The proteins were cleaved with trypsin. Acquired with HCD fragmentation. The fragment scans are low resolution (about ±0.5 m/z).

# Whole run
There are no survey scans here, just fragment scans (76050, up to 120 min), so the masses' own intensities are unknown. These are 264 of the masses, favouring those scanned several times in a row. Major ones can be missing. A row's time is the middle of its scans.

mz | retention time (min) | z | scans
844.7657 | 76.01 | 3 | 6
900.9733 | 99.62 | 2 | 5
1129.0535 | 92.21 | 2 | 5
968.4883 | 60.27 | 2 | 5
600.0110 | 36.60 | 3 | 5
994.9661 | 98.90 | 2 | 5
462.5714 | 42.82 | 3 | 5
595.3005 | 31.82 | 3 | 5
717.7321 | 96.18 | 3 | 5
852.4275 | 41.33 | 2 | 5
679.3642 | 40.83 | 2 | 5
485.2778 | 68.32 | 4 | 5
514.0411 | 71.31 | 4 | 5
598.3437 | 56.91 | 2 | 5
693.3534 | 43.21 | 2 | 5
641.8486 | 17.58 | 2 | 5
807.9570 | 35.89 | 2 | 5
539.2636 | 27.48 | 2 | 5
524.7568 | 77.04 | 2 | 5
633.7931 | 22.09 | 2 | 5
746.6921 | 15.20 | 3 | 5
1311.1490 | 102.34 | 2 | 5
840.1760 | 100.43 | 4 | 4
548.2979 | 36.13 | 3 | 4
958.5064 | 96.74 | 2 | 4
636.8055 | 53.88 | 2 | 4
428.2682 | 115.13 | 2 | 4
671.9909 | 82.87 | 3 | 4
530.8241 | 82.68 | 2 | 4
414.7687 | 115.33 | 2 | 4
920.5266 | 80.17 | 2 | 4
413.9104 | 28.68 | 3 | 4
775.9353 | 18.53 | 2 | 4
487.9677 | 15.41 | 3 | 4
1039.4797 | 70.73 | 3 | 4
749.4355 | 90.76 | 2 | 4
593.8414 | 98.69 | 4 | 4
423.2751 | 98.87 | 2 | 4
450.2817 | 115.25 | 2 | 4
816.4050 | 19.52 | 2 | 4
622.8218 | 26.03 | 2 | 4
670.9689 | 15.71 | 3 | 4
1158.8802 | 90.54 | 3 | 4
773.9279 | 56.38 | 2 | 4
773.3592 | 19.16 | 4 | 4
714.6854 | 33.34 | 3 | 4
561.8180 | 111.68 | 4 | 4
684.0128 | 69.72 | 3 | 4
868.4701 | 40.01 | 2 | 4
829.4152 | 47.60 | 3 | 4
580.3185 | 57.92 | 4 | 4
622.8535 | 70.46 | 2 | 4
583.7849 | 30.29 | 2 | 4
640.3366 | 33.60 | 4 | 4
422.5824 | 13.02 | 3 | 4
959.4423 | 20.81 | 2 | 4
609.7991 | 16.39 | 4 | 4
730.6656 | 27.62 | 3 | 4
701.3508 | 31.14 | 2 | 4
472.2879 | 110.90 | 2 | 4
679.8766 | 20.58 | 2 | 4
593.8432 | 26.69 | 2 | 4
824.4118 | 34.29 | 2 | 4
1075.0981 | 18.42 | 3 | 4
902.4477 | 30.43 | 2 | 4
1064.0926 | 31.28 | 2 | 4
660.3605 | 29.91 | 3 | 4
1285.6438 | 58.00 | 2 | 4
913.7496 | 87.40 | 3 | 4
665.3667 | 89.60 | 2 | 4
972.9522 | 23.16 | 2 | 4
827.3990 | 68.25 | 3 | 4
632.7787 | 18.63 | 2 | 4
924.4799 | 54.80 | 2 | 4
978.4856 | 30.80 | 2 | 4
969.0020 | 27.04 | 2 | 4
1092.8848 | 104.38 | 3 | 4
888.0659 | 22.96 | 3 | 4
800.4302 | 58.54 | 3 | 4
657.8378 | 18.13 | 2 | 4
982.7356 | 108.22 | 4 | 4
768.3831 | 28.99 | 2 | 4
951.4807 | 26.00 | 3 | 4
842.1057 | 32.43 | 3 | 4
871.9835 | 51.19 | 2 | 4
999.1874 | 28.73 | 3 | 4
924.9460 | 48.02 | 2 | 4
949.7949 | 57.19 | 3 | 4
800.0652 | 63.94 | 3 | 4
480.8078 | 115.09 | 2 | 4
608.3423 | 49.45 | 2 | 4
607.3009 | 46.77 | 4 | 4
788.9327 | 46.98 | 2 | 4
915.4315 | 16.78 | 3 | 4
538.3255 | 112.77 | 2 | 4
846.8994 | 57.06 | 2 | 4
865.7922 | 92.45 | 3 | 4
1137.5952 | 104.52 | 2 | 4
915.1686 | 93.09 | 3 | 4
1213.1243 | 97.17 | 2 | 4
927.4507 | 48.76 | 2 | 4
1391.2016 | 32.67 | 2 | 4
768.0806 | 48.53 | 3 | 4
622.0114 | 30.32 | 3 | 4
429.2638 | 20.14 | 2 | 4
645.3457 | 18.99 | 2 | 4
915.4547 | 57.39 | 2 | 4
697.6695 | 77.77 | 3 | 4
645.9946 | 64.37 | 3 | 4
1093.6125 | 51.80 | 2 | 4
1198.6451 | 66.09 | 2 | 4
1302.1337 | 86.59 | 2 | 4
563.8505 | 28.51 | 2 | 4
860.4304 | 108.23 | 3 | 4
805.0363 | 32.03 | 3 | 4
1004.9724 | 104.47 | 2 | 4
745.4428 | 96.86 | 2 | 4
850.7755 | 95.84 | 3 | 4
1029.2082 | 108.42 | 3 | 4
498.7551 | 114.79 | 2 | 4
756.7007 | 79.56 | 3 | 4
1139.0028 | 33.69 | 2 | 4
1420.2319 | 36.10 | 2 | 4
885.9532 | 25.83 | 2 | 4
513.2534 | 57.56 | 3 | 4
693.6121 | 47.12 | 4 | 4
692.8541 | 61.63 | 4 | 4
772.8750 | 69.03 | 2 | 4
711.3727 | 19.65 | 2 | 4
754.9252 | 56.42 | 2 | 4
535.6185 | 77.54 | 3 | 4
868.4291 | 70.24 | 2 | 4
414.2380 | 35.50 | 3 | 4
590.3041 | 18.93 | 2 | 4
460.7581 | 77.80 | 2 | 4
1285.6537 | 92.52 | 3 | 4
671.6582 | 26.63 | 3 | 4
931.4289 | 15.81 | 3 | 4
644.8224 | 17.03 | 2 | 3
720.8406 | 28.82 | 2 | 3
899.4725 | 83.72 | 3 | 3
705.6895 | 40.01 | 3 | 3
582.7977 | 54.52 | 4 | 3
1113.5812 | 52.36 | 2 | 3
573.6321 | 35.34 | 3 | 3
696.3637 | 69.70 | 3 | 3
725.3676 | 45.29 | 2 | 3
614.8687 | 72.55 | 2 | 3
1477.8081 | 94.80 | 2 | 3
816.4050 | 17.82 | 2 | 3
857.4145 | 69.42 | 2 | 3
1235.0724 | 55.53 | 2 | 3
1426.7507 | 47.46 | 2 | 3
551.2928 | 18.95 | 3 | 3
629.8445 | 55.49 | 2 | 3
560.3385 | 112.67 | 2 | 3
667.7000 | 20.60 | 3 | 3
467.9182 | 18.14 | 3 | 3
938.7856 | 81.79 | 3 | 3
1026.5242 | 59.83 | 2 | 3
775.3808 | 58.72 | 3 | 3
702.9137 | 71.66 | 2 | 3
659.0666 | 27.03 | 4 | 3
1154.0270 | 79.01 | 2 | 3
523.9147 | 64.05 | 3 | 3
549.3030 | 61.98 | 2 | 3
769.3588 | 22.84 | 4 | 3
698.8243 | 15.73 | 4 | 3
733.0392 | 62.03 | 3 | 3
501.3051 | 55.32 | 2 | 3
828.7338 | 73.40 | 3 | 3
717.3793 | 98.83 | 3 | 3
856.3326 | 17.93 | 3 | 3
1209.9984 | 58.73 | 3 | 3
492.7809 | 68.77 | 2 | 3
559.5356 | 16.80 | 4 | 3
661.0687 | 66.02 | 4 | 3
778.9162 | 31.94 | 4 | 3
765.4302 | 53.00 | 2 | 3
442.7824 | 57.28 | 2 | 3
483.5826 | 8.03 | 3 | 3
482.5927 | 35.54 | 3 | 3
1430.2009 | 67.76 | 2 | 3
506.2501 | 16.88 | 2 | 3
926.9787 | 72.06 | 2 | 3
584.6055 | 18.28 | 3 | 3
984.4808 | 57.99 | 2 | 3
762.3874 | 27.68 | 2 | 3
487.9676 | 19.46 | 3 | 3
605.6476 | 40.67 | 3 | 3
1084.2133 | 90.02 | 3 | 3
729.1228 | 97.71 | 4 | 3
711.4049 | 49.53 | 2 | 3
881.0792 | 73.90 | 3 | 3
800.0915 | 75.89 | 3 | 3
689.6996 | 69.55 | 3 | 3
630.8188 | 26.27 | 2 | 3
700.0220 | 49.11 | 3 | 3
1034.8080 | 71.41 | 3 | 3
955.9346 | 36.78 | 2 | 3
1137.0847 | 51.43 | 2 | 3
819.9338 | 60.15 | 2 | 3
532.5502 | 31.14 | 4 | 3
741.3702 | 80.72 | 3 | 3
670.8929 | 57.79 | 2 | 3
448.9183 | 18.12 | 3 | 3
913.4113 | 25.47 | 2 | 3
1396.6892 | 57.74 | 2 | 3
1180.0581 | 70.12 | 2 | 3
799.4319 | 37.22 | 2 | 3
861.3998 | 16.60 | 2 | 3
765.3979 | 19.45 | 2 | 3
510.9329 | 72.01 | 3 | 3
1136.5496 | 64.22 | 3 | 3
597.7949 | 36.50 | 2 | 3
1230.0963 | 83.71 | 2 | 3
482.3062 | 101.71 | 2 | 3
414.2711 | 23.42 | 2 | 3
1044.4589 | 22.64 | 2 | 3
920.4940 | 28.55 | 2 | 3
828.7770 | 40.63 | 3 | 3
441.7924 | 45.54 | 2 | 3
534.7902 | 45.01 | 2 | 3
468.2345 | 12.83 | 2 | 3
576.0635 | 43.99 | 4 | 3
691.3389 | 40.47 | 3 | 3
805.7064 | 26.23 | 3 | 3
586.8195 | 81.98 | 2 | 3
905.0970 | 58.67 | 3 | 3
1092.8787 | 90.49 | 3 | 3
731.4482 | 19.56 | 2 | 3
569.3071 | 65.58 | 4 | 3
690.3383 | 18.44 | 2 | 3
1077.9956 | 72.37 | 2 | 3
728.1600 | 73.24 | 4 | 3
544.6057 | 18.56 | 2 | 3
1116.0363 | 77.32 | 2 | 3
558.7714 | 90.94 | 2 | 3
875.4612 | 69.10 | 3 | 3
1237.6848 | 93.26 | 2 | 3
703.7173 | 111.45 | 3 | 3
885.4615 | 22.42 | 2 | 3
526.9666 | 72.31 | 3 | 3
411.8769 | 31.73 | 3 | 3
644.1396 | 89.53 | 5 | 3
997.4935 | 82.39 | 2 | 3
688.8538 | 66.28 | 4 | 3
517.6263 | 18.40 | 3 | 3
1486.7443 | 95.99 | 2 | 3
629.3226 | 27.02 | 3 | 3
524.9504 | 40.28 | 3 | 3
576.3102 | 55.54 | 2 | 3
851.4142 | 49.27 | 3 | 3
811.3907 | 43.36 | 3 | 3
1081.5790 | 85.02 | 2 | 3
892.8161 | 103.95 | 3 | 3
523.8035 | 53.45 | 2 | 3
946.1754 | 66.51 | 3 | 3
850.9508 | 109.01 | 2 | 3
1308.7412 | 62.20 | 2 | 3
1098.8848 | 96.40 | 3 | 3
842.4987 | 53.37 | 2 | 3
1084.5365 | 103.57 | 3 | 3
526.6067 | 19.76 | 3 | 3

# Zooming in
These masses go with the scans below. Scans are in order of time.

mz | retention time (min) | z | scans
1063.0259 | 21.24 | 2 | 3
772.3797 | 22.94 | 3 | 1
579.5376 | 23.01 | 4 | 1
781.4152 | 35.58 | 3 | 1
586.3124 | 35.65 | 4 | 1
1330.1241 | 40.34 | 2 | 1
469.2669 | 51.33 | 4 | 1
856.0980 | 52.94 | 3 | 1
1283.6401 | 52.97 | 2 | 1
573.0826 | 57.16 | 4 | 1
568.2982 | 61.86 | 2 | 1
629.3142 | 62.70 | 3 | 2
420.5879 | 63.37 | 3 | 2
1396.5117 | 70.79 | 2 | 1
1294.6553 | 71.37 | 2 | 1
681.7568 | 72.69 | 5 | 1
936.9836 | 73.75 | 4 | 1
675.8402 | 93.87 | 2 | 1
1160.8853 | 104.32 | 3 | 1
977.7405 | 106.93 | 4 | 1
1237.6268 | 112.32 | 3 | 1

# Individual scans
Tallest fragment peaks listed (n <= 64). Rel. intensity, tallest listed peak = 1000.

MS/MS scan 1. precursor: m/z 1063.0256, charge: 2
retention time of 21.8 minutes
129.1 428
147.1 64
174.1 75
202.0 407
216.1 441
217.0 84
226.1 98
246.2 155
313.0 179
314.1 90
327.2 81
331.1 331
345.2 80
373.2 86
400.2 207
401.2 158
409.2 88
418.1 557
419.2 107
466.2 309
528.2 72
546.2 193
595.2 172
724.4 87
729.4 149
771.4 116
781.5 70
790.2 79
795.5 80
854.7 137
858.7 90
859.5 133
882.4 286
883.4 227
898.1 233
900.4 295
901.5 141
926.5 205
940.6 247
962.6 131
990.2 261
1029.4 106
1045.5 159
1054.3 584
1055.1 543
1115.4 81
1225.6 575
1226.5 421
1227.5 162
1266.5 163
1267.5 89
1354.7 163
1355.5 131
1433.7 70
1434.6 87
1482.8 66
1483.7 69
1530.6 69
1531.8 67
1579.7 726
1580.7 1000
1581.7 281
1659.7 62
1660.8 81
Possible identities:
  NSESKPKEPAFSPEEGYVK isolated at M+2 (0.99)
Peak labels: {"b4": 418.1, "y1-H2O": 129.1, "b2": 202.0, "b3": 331.1, "y4": 466.2, "b8": 900.4, "b8-H2O": 882.4, "b4-H2O": 400.2, "b5": 546.2, "b3-H2O": 313.0, "y5": 595.2, "y2": 246.2, "b8 13C": 901.5, "b7": 771.4, "b4 13C": 419.2, "y3": 409.2, "y6": 724.4, "a2": 174.1, "b5-H2O": 528.2, "y1": 147.1}

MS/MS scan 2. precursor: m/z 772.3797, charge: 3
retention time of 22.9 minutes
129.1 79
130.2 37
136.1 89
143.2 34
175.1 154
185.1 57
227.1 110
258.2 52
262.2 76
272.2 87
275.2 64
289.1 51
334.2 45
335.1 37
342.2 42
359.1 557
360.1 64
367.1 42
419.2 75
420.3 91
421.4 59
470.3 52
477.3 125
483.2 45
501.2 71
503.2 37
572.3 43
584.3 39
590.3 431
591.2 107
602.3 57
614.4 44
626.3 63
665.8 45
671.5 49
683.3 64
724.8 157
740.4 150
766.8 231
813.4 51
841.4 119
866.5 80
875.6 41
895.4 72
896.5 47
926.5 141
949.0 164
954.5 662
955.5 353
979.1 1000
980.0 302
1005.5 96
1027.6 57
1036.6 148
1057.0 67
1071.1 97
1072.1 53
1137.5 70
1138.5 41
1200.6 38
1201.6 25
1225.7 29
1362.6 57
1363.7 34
Possible identities:
  SRDPGAVRNPQNQYPSELMR (0.99)
Peak labels: {"y17^2": 979.1, "b3": 359.1, "b11^2 or b16^3": 590.3, "prec-H2O^3": 766.8, "b17^2": 949.0, "y1": 175.1, "y18^2": 1036.6, "b9^2": 477.3, "b15^2": 841.4, "b2-NH3": 227.1, "b19^2": 1071.1, "b18^2 or y8-H2O": 1005.5, "b8^2": 420.3, "imm(Y)": 136.1, "y14^2": 866.5, "y3": 419.2, "y7": 895.4, "y9": 1137.5, "b3 13C": 360.1, "b7": 683.3, "y11": 1362.6, "y2-NH3": 289.1, "y7 13C": 896.5, "y9 13C": 1138.5, "b6": 584.3, "y11 13C": 1363.7}

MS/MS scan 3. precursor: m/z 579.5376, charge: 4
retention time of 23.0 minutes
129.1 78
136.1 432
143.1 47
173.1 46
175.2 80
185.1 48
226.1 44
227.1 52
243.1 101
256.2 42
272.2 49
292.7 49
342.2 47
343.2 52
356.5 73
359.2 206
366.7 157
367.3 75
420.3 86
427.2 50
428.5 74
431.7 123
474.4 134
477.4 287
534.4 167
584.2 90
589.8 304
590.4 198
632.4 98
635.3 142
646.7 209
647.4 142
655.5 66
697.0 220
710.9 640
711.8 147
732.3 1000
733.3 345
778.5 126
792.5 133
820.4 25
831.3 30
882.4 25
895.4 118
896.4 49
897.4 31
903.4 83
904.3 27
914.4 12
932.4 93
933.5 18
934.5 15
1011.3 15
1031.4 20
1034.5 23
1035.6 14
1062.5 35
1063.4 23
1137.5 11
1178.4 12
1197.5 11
Same neutral mass as scan 2, at another charge and at about the same time. Recurring here: that scan's b3, b6, b8^2, b9^2, y1, y7 and y9.
Possible identities:
  SRDPGAVRNPQNQYPSELMR (0.99)
Peak labels: {"y6": 732.3, "b13^2": 710.9, "imm(Y)": 136.1, "y6 13C": 733.3, "b11^2": 589.8, "b9^2": 477.4, "b12^2": 646.7, "b3": 359.2, "y6^2": 366.7, "y5": 635.3, "b13^3": 474.4, "b14^2": 792.5, "b12^3": 431.7, "y7": 895.4, "b6": 584.2, "b8^2": 420.3, "y1": 175.2, "b2-NH3": 227.1, "b6^2": 292.7, "y7 13C": 896.4, "b2-H2O": 226.1, "y9": 1137.5}

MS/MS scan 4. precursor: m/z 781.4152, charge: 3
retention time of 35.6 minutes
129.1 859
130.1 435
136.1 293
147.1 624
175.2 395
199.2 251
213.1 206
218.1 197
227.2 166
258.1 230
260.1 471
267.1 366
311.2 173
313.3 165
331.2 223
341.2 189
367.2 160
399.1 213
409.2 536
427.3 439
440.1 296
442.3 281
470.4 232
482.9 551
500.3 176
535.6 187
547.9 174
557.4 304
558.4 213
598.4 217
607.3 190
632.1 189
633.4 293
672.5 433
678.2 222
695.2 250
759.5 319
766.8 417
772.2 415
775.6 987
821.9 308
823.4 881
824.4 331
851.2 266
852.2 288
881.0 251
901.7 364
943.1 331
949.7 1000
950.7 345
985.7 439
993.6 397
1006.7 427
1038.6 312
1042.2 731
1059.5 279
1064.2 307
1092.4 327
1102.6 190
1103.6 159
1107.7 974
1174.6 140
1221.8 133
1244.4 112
Possible identities:
  KSDNPSITRDVSGEGVQQALLK (0.99)
Peak labels: {"y18^2": 949.7, "prec-H2O^3": 775.6, "y21^2": 1107.7, "y1-H2O": 129.1, "b20^2": 1042.2, "y1": 147.1, "y2": 260.1, "b19^2 or y9": 985.7, "y13^2": 672.5, "y19^2": 1006.7, "b15^2": 772.2, "b16^2": 821.9, "y20^2": 1064.2, "y18^3": 633.4, "b2-NH3": 199.2, "b20^3": 695.2, "b3": 331.2, "b11-H2O^2": 598.4, "b11^2": 607.3, "b9^2": 500.3}

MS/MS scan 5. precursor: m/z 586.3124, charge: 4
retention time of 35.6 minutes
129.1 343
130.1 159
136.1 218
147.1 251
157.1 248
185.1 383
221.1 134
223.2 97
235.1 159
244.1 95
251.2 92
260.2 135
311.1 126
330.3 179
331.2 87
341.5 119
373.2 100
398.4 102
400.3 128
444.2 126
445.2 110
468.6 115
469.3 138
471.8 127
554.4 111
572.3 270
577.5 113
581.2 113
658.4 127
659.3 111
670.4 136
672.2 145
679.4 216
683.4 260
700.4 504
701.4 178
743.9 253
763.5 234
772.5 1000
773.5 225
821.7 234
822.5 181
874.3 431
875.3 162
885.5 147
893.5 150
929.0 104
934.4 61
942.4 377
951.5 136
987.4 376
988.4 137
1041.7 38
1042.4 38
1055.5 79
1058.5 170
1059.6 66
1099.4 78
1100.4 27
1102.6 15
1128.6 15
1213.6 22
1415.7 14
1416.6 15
The same neutral mass as scan 4, at another charge and at about the same time. Recurring here: scan 4's b15^2, b16^2, y1, y2 and y13^2.
Possible identities:
  KSDNPSITRDVSGEGVQQALLK (0.99)
Peak labels: {"b15^2": 772.5, "y6": 700.4, "y1-H2O": 129.1, "y5": 572.3, "y6-NH3": 683.4, "b14^2": 743.9, "y1": 147.1, "b16^2": 821.7, "b15-H2O^2": 763.5, "b13^2": 679.4, "y6 13C": 701.4, "y13^2": 672.2, "b13-H2O^2": 670.4, "y2": 260.2, "y7^2": 400.3, "y4": 444.2, "y5-H2O": 554.4, "y3": 373.2, "b4^2": 223.2, "b11": 1213.6}

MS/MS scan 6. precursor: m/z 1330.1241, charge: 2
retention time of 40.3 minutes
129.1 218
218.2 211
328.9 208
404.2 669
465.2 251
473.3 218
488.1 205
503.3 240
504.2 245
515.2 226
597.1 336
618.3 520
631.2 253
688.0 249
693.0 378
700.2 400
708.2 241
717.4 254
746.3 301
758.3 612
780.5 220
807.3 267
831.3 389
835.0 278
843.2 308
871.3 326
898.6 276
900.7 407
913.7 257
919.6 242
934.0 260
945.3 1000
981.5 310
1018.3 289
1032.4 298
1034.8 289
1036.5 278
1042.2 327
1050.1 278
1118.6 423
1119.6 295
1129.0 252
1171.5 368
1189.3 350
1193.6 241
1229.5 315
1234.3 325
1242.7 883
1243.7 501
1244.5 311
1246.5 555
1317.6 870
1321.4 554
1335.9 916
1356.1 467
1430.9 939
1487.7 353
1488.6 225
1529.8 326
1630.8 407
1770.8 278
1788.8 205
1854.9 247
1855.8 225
Possible identities:
  YTEADQYGTTVIAGEDAQKDVGEAK (0.99)
Peak labels: {"y9": 945.3, "y14": 1430.9, "y13": 1317.6, "y4": 404.2, "y12": 1246.5, "prec-H2O^2": 1321.4, "y6": 618.3, "y16": 1630.8, "y11-H2O": 1171.5, "b7": 871.3, "y15": 1529.8, "b11": 1229.5, "y7": 746.3, "y18-H2O": 1770.8, "b4": 465.2, "b6": 708.2, "y5": 503.3, "y1-H2O": 129.1, "y2": 218.2, "y18": 1788.8}

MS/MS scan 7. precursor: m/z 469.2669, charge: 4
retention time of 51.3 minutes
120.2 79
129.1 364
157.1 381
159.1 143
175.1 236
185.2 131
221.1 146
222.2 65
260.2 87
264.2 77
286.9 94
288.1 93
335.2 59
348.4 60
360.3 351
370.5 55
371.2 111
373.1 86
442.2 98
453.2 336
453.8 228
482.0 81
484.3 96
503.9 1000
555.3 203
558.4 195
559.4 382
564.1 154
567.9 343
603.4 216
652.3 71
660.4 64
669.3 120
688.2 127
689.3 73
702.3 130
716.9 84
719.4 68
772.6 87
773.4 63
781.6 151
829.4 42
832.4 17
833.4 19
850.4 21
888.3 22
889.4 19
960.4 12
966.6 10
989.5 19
Possible identities:
  ALKELNAQTWFAGLRR (0.99)
Peak labels: {"y8^2": 503.9, "a2 or y1-H2O": 157.1, "y6^2": 360.3, "y9^2": 567.9, "y7^2": 453.2, "y1": 175.1, "y10^2": 603.4, "b5": 555.3, "y14^3": 564.1, "y13^2": 781.6, "imm(W)": 159.1, "b2": 185.2, "y6-NH3": 702.3, "b6": 669.3, "b7^2": 371.2, "b4": 442.2, "y4-NH3": 484.3, "y5^2": 286.9, "b14^2 or y13-H2O^2": 772.6, "y12^2": 716.9, "imm(F)": 120.2, "y6": 719.4, "y11^2": 660.4, "b6^2": 335.2}

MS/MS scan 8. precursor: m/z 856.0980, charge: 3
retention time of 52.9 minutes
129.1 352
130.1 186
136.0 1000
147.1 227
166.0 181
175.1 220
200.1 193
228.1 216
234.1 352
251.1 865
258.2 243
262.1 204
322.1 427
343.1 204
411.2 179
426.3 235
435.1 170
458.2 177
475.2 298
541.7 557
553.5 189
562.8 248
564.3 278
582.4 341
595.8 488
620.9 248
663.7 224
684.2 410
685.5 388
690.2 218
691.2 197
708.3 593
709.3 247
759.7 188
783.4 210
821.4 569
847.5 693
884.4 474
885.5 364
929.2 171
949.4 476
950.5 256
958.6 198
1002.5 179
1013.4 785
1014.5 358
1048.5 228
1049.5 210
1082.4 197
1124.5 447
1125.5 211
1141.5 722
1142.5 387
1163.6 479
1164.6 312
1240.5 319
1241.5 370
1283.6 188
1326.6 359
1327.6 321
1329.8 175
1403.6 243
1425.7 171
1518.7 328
Possible identities:
  LHALESGIQVDYVQETVEEHAAK (0.99)
Peak labels: {"imm(Y)": 136.0, "b2": 251.1, "y9": 1013.4, "y10": 1141.5, "b7": 708.3, "b8": 821.4, "b11": 1163.6, "b9": 949.4, "y8": 884.4, "y10-NH3": 1124.5, "b3": 322.1, "y6": 684.2, "y10 13C": 1142.5, "b12": 1326.6, "y9 13C": 1014.5, "y1-H2O": 129.1, "b11^2": 582.4, "y13": 1518.7, "b12 13C": 1327.6, "y11": 1240.5, "b11 13C": 1164.6, "b9^2": 475.2, "b5": 564.3, "b9 13C": 950.5, "y11^2": 620.9, "b7 13C": 709.3, "y12": 1403.6, "y4": 426.3, "b10": 1048.5, "y1": 147.1, "b12^2": 663.7, "b7-H2O": 690.2, "y10-NH3 13C": 1125.5, "y7": 783.4, "y6^2": 343.1, "y17^2": 958.6, "y2-H2O": 200.1, "b8^2": 411.2, "b13": 1425.7, "b4": 435.1}

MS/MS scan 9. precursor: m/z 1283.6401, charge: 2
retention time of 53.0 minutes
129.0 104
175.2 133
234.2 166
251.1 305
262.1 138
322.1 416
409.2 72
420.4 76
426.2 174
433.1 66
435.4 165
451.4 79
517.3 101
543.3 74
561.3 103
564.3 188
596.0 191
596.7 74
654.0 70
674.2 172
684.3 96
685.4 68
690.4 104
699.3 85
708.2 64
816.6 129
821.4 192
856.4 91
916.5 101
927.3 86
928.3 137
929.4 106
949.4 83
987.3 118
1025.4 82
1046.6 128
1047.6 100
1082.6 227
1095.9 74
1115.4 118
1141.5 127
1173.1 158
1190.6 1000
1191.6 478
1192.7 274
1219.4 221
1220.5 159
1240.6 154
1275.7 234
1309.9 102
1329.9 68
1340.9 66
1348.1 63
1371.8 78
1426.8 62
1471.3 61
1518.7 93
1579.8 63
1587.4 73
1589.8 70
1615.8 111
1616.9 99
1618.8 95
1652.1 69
The same neutral mass as scan 8, in a different charge state and at about the same time. Shared peaks include scan 8's b7, b8, b9, y4, y6, y10, y11 and y13.
Possible identities:
  LHALESGIQVDYVQETVEEHAAK (0.99)
Peak labels: {"b3": 322.1, "b2": 251.1, "b8": 821.4, "b5": 564.3, "y4": 426.2, "b4": 435.4, "y11": 1240.6, "y10": 1141.5, "y1-H2O": 129.0, "b7-H2O": 690.4, "y6": 684.3, "y13": 1518.7, "b9": 949.4, "y4-NH3": 409.2, "b7": 708.2}

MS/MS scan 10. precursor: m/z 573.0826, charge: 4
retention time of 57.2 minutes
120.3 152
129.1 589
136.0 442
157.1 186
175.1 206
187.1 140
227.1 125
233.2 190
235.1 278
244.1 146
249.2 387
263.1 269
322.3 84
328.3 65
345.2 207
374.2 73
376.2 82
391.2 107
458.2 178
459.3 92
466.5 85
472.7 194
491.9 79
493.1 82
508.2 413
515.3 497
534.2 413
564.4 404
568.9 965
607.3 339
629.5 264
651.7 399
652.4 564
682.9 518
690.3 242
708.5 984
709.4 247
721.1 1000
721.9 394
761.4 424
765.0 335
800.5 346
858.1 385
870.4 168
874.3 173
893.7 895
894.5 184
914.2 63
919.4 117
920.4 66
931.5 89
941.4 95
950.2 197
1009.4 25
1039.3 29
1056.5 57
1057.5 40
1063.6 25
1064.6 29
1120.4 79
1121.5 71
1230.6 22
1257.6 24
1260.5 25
Possible identities:
  KDFIADAILSRKPQVVGIYR (0.99)
Peak labels: {"y19^3": 721.1, "y12^2": 708.5, "prec-H2O^4": 568.9, "y16^2": 893.7, "y11^2": 652.4, "y18^3": 682.9, "imm(Y)": 136.0, "b7": 761.4, "y4": 508.2, "y14^3": 534.2, "y15^2": 858.1, "y14^2": 800.5, "y5": 607.3, "y13^2": 765.0, "b6": 690.3, "y1": 175.1, "y17^2": 950.2, "y12^3": 472.7, "y1-H2O": 157.1, "b8": 874.3, "imm(F)": 120.3, "b2": 244.1, "b2-NH3": 227.1, "b3": 391.2, "y8": 931.5, "y8^2": 466.5, "b3-NH3": 374.2, "b10-H2O": 1056.5, "b11": 1230.6}

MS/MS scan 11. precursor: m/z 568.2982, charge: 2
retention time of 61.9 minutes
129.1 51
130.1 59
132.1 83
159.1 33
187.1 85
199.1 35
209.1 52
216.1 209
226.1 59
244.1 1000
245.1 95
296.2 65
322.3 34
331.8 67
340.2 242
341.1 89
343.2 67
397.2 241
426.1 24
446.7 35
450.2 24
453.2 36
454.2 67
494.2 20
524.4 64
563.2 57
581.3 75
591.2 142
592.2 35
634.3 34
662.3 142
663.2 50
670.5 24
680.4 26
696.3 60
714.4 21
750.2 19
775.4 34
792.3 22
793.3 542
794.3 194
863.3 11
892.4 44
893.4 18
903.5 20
Possible identities:
  GWVPDGAIHAI (0.99)
Peak labels: {"b2": 244.1, "y8": 793.3, "y3": 340.2, "y8^2": 397.2, "a2": 216.1, "y8 13C": 794.3, "y1": 132.1, "y6": 581.3, "b3": 343.2, "y5": 524.4, "y7": 696.3, "b2-H2O": 226.1, "y9": 892.4, "y4": 453.2, "y9^2": 446.7, "y8-H2O": 775.4, "imm(W)": 159.1, "y9 13C": 893.4}

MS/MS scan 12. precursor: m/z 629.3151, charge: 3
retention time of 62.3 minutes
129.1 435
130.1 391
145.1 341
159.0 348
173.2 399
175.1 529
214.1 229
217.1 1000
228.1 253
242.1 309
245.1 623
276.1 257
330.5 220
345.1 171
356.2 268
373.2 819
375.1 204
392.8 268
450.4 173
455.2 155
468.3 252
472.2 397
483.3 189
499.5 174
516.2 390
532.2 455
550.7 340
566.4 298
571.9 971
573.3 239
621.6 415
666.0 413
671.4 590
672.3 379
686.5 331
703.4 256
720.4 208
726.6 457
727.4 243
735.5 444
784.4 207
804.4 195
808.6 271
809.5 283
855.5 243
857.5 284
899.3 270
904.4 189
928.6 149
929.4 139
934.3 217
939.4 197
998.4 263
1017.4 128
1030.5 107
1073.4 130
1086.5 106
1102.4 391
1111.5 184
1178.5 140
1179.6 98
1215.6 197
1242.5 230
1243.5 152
Possible identities:
  ATPFQVMIVDDHPLM(ox)R (0.95)
Peak labels: {"y14^3": 571.9, "y11^2": 671.4, "y1": 175.1, "b13^2": 726.6, "y4": 532.2, "y12^2": 735.5, "y10^2": 621.6, "b2": 173.2, "b10": 1102.4, "a2": 145.1, "a3": 242.1, "y14^2": 857.5, "y7": 899.3, "y6^2": 392.8, "y8": 998.4, "y10": 1242.5, "y6": 784.4, "y9": 1111.5, "y8^2": 499.5, "y7^2": 450.4, "y10 13C": 1243.5}

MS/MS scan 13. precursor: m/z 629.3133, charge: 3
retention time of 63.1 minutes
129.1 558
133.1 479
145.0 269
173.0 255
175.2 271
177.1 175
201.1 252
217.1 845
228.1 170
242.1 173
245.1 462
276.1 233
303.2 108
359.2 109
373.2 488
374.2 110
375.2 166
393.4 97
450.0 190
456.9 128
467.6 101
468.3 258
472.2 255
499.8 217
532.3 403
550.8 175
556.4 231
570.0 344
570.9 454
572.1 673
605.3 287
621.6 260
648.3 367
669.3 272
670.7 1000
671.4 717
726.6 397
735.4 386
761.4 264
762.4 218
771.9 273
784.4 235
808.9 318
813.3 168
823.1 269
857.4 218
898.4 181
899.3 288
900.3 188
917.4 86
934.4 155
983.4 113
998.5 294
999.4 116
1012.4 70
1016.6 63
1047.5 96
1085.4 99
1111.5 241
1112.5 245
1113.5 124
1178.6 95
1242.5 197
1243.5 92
Same precursor as scan 12. Shared peaks include that scan's y7, y8, y8^2, y9, y10, y12^2, y14^2 and y14^3.
Possible identities:
  ATPFQVMIVDDHPLM(ox)R (0.98)
Peak labels: {"y14^3": 572.1, "y4": 532.3, "b13^2": 726.6, "y12^2": 735.4, "y13^2": 808.9, "y8": 998.5, "y7": 899.3, "y5": 669.3, "y1": 175.2, "a2": 145.0, "b2": 173.0, "y9": 1111.5, "y6": 784.4, "y9^2": 556.4, "y14^2": 857.4, "y8^2": 499.8, "y10": 1242.5, "y7 13C": 900.3, "a3": 242.1, "y8 13C": 999.4, "y10 13C": 1243.5}

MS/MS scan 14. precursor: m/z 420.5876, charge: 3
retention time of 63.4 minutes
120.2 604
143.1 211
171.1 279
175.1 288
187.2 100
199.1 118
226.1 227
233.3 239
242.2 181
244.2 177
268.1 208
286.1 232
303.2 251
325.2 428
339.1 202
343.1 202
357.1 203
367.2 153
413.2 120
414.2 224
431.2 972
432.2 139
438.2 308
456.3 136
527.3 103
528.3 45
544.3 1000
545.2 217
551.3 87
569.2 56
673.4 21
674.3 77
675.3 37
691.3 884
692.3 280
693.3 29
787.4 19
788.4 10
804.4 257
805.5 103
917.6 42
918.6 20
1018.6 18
Possible identities:
  VAATILFLQQR (0.99)
Peak labels: {"y4": 544.3, "y3": 431.2, "y5": 691.3, "imm(F)": 120.2, "b4-H2O": 325.2, "b5-H2O": 438.2, "y1": 175.1, "y5 13C": 692.3, "b2": 171.1, "y6": 804.4, "y2": 303.2, "y2-NH3": 286.1, "y3-NH3": 414.2, "a2": 143.1, "b4": 343.1, "b3": 242.2, "y3 13C": 432.2, "b5": 456.3, "y3-H2O": 413.2, "y4-NH3": 527.3, "y6 13C": 805.5, "y5-NH3": 674.3, "b6": 569.2, "y4-NH3 13C": 528.3, "y7": 917.6, "y5-NH3 13C": 675.3, "y7 13C": 918.6, "y8": 1018.6}

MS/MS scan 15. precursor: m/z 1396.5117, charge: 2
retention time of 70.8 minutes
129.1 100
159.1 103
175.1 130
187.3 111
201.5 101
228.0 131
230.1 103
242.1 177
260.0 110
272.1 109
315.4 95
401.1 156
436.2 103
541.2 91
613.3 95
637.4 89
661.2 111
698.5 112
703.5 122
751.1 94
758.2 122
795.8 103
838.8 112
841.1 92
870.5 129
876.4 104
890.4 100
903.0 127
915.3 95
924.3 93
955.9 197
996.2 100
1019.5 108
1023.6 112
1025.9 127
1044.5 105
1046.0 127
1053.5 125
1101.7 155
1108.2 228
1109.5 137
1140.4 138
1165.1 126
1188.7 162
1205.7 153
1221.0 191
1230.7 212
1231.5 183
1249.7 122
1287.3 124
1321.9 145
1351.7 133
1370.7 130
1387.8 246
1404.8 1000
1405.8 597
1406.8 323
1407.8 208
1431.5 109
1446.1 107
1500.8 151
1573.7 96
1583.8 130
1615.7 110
Possible identities: not identified

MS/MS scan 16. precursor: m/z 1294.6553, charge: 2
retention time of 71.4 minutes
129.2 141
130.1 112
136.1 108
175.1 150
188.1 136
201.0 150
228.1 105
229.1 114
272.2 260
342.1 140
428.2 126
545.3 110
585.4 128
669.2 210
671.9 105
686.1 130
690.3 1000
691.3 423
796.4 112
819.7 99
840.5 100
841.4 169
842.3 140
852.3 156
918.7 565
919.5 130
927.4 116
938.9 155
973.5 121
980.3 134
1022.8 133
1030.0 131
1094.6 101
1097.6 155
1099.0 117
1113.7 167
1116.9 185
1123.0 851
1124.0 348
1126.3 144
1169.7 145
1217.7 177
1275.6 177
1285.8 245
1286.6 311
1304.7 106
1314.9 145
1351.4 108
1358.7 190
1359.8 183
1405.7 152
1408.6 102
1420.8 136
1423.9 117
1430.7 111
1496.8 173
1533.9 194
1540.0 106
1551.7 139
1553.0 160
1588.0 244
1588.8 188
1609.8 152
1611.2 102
Possible identities:
  SAVASEVAHQLHAAFLDGDFLHPR (0.90)
Peak labels: {"prec-NH3^2": 1286.6, "y2": 272.2, "prec-H2O^2": 1285.8, "y5": 669.2, "y12": 1358.7, "y12 13C": 1359.8, "y7": 841.4, "b9": 852.3, "y1": 175.1, "b10": 980.3, "y18^2": 1022.8, "b6": 545.3}

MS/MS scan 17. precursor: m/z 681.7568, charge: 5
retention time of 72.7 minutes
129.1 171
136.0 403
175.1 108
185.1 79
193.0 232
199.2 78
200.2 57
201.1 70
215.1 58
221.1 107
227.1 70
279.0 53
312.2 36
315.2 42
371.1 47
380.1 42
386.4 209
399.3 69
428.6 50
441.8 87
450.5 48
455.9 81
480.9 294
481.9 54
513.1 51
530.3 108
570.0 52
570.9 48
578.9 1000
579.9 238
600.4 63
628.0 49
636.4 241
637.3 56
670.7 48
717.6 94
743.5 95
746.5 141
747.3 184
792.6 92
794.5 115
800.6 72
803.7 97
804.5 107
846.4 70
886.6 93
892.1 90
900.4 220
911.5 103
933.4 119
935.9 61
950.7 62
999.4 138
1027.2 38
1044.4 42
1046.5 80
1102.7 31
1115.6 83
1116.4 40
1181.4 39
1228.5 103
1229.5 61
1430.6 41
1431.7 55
Possible identities:
  GYEIHISDEALKLLSEN(deam)GYDPVYGARPLKR (0.45)
Peak labels: {"y10^2": 578.9, "imm(Y)": 136.0, "y8^2": 480.9, "y11^2": 636.4, "a2": 193.0, "b16^2": 900.4, "y13^2": 746.5, "y1": 175.1, "y9^2": 530.3, "b2": 221.1, "b11": 1228.5, "y14^2": 803.7, "b10": 1115.6, "b5": 600.4, "y25^3": 935.9, "b11 13C": 1229.5, "b9": 1044.4, "b10 13C": 1116.4, "y21^2": 1181.4}

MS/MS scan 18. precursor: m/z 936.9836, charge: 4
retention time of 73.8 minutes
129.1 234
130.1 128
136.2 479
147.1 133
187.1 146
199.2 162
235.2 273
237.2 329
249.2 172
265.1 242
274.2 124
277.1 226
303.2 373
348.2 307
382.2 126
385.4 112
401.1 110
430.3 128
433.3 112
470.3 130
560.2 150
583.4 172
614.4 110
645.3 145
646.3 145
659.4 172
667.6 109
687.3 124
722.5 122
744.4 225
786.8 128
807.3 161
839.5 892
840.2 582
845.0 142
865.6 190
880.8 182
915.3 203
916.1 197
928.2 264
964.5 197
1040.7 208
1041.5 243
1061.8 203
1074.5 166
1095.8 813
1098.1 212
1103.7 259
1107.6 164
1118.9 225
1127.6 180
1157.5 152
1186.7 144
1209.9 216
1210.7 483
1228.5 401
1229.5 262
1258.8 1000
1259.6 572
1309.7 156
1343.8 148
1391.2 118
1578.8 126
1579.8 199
Possible identities:
  LLKDIPGQVYTPPQLGTYYYAFN(deam)TQKGPTADQR (0.35)
  LLKDIPGQVYTPPQLGTYYYAFNTQ(deam)KGPTADQR (0.30)
  LLKDIPGQVYTPPQLGTYYYAFNTQKGPTADQR isolated at M+1 (0.15)
Peak labels (best match): {"y22^2": 1258.8, "y22^3": 840.2, "y21^2": 1210.7, "imm(Y)": 136.2, "b11": 1228.5, "y2": 303.2, "b11 13C": 1229.5, "y18^2": 1041.5, "y7": 744.4, "y19^2": 1098.1, "y14-H2O": 1579.8, "b9": 964.5, "b8": 865.6, "b10": 1127.6, "b5": 583.4, "b19^2": 1074.5, "a2": 199.2, "y23^2": 1309.7, "b4": 470.3, "b28^2": 1578.8, "y6": 687.3, "y24^2": 1391.2, "b8^2": 433.3, "y3-NH3": 401.1}

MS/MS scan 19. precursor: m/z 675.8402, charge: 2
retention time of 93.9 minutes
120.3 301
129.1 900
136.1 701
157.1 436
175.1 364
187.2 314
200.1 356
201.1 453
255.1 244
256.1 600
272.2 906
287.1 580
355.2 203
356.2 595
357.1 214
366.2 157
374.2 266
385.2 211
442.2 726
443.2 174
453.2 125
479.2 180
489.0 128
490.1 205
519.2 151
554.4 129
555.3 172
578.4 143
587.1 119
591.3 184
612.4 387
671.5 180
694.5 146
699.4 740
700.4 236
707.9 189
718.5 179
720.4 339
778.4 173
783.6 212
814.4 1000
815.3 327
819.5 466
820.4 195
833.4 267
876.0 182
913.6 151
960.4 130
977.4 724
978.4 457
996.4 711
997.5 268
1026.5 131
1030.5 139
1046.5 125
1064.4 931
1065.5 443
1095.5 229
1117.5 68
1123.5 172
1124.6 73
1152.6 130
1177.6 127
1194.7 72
Possible identities:
  (ac)-MLSYDSGIGLPR (0.99)
Peak labels: {"y8": 814.4, "y10": 1064.4, "y2": 272.2, "y7": 699.4, "y4": 442.2, "y9": 977.4, "imm(Y)": 136.1, "b3-H2O": 356.2, "b2": 287.1, "y9 13C": 978.4, "y10 13C": 1065.5, "y1-H2O": 157.1, "y6": 612.4, "y1": 175.1, "y8 13C": 815.3, "b3": 374.2, "y2-NH3": 255.1, "y7 13C": 700.4, "y3": 385.2, "y4 13C": 443.2, "y5": 555.3, "b4-H2O": 519.2, "y11": 1177.6, "y10-H2O": 1046.5}

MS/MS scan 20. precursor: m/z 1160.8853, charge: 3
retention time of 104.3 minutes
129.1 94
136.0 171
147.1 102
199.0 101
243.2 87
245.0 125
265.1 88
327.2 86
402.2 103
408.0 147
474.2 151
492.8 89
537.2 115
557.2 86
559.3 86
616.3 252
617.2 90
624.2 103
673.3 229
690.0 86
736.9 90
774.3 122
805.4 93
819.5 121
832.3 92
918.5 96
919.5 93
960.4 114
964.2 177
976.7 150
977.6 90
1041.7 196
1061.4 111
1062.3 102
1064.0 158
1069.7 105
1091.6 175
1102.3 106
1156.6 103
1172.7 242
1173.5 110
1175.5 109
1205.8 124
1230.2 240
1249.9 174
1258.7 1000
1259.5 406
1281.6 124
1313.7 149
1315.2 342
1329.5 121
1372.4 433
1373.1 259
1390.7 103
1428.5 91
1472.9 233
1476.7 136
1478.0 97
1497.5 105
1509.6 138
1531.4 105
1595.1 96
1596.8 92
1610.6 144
Possible identities:
  YEDESLNLGDYVEDQIESVTFDRITTQTAK isolated at M+1 (0.98)
Peak labels: {"y22^2": 1258.7, "y24^2": 1372.4, "y23^2": 1315.2, "y20^2": 1172.7, "y21^2": 1230.2, "y18^2": 1041.7, "b8": 964.2, "imm(Y)": 136.0, "b3": 408.0, "b13-H2O": 1509.6, "y11 or b22^2": 1281.6, "b4": 537.2, "b5": 624.2, "y1": 147.1, "y8": 918.5, "y14": 1596.8, "y25^2": 1428.5, "a2": 265.1}

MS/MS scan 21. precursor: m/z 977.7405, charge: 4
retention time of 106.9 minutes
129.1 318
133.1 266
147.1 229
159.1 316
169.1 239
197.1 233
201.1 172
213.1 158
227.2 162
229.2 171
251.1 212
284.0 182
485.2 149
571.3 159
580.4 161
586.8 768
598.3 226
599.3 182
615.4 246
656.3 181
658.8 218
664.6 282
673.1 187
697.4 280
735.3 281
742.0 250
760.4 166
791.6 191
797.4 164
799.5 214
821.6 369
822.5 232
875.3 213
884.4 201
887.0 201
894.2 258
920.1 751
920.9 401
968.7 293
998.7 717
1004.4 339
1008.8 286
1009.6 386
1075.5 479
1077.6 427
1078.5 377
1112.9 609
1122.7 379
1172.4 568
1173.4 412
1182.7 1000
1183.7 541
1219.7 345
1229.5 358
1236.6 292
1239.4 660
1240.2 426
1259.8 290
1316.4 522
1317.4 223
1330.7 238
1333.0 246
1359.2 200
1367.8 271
Possible identities:
  LHYALVDEVDSILIDEARTPLIISGPAEDSSEM(ox)YK isolated at M+2 (0.99)
Peak labels: {"b21^2": 1182.7, "y10^2": 586.8, "b22^2": 1239.4, "y10": 1172.4, "y12": 1316.4, "y9": 1075.5, "b19^2": 1077.6, "y10 13C": 1173.4, "y11": 1229.5, "y22^2": 1219.7, "y8": 1004.4, "y1-H2O": 129.1, "b6": 697.4, "y11^2": 615.4, "y24^2": 1333.0, "y1": 147.1, "b5": 598.3, "y12 13C": 1317.4, "y12^2": 658.8, "y7": 875.3, "b2": 251.1, "b25-NH3^2 or b25-H2O^2": 1359.2, "b14^2": 791.6, "y5-NH3": 656.3, "y3^2": 229.2, "y6": 760.4, "b5-H2O": 580.4, "b4": 485.2}

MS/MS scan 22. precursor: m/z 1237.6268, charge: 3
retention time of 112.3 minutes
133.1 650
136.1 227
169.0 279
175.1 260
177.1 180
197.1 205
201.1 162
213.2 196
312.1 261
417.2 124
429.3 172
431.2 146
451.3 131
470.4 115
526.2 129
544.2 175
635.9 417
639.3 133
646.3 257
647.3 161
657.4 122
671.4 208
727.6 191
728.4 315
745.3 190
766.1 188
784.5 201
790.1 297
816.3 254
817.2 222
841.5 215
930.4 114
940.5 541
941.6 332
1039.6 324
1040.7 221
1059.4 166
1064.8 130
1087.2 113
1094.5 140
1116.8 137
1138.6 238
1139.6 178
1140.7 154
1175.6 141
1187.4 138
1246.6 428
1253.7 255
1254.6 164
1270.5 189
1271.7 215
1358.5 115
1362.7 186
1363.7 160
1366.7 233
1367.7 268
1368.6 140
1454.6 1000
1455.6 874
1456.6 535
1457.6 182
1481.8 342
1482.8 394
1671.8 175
Possible identities:
  HSLLGYLGVVVDIDPVYSLSEPSPDELAVNDELR (0.99)
Peak labels: {"y13": 1454.6, "y13 13C": 1455.6, "b9": 940.5, "y11^2": 635.9, "b14 13C": 1482.8, "b14": 1481.8, "b9 13C": 941.6, "b10": 1039.6, "b15^2": 790.1, "y1": 175.1, "y5": 646.3, "b12": 1253.7, "y7": 816.3, "b11": 1138.6, "b13": 1366.7, "imm(Y)": 136.1, "b10 13C": 1040.7, "b8": 841.5, "b6": 671.4, "a2": 197.1, "b7": 784.5, "y6": 745.3, "y11": 1270.5, "b11 13C": 1139.6, "b12 13C": 1254.6, "b4": 451.3, "b20^2": 1064.8, "y3": 417.2}

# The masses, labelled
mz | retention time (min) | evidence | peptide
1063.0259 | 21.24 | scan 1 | NSESKPKEPAFSPEEGYVK isolated at M+2
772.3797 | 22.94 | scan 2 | SRDPGAVRNPQNQYPSELMR
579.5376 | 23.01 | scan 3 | SRDPGAVRNPQNQYPSELMR
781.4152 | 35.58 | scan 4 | KSDNPSITRDVSGEGVQQALLK
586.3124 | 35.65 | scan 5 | KSDNPSITRDVSGEGVQQALLK
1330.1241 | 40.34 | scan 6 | YTEADQYGTTVIAGEDAQKDVGEAK
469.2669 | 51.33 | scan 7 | ALKELNAQTWFAGLRR
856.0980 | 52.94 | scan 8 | LHALESGIQVDYVQETVEEHAAK
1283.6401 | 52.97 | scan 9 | LHALESGIQVDYVQETVEEHAAK
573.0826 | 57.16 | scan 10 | KDFIADAILSRKPQVVGIYR
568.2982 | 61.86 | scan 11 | GWVPDGAIHAI
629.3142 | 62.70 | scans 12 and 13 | ATPFQVMIVDDHPLM(ox)R
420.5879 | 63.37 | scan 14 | VAATILFLQQR
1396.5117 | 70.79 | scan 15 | no label
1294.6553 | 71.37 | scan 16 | SAVASEVAHQLHAAFLDGDFLHPR
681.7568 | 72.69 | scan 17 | GYEIHISDEALKLLSEN(deam)GYDPVYGARPLKR (only a guess)
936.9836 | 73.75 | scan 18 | LLKDIPGQVYTPPQLGTYYYAFN(deam)TQKGPTADQR (only a guess)
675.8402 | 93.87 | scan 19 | (ac)-MLSYDSGIGLPR
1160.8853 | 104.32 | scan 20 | YEDESLNLGDYVEDQIESVTFDRITTQTAK isolated at M+1
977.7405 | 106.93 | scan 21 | LHYALVDEVDSILIDEARTPLIISGPAEDSSEM(ox)YK isolated at M+2
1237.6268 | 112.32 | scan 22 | HSLLGYLGVVVDIDPVYSLSEPSPDELAVNDELR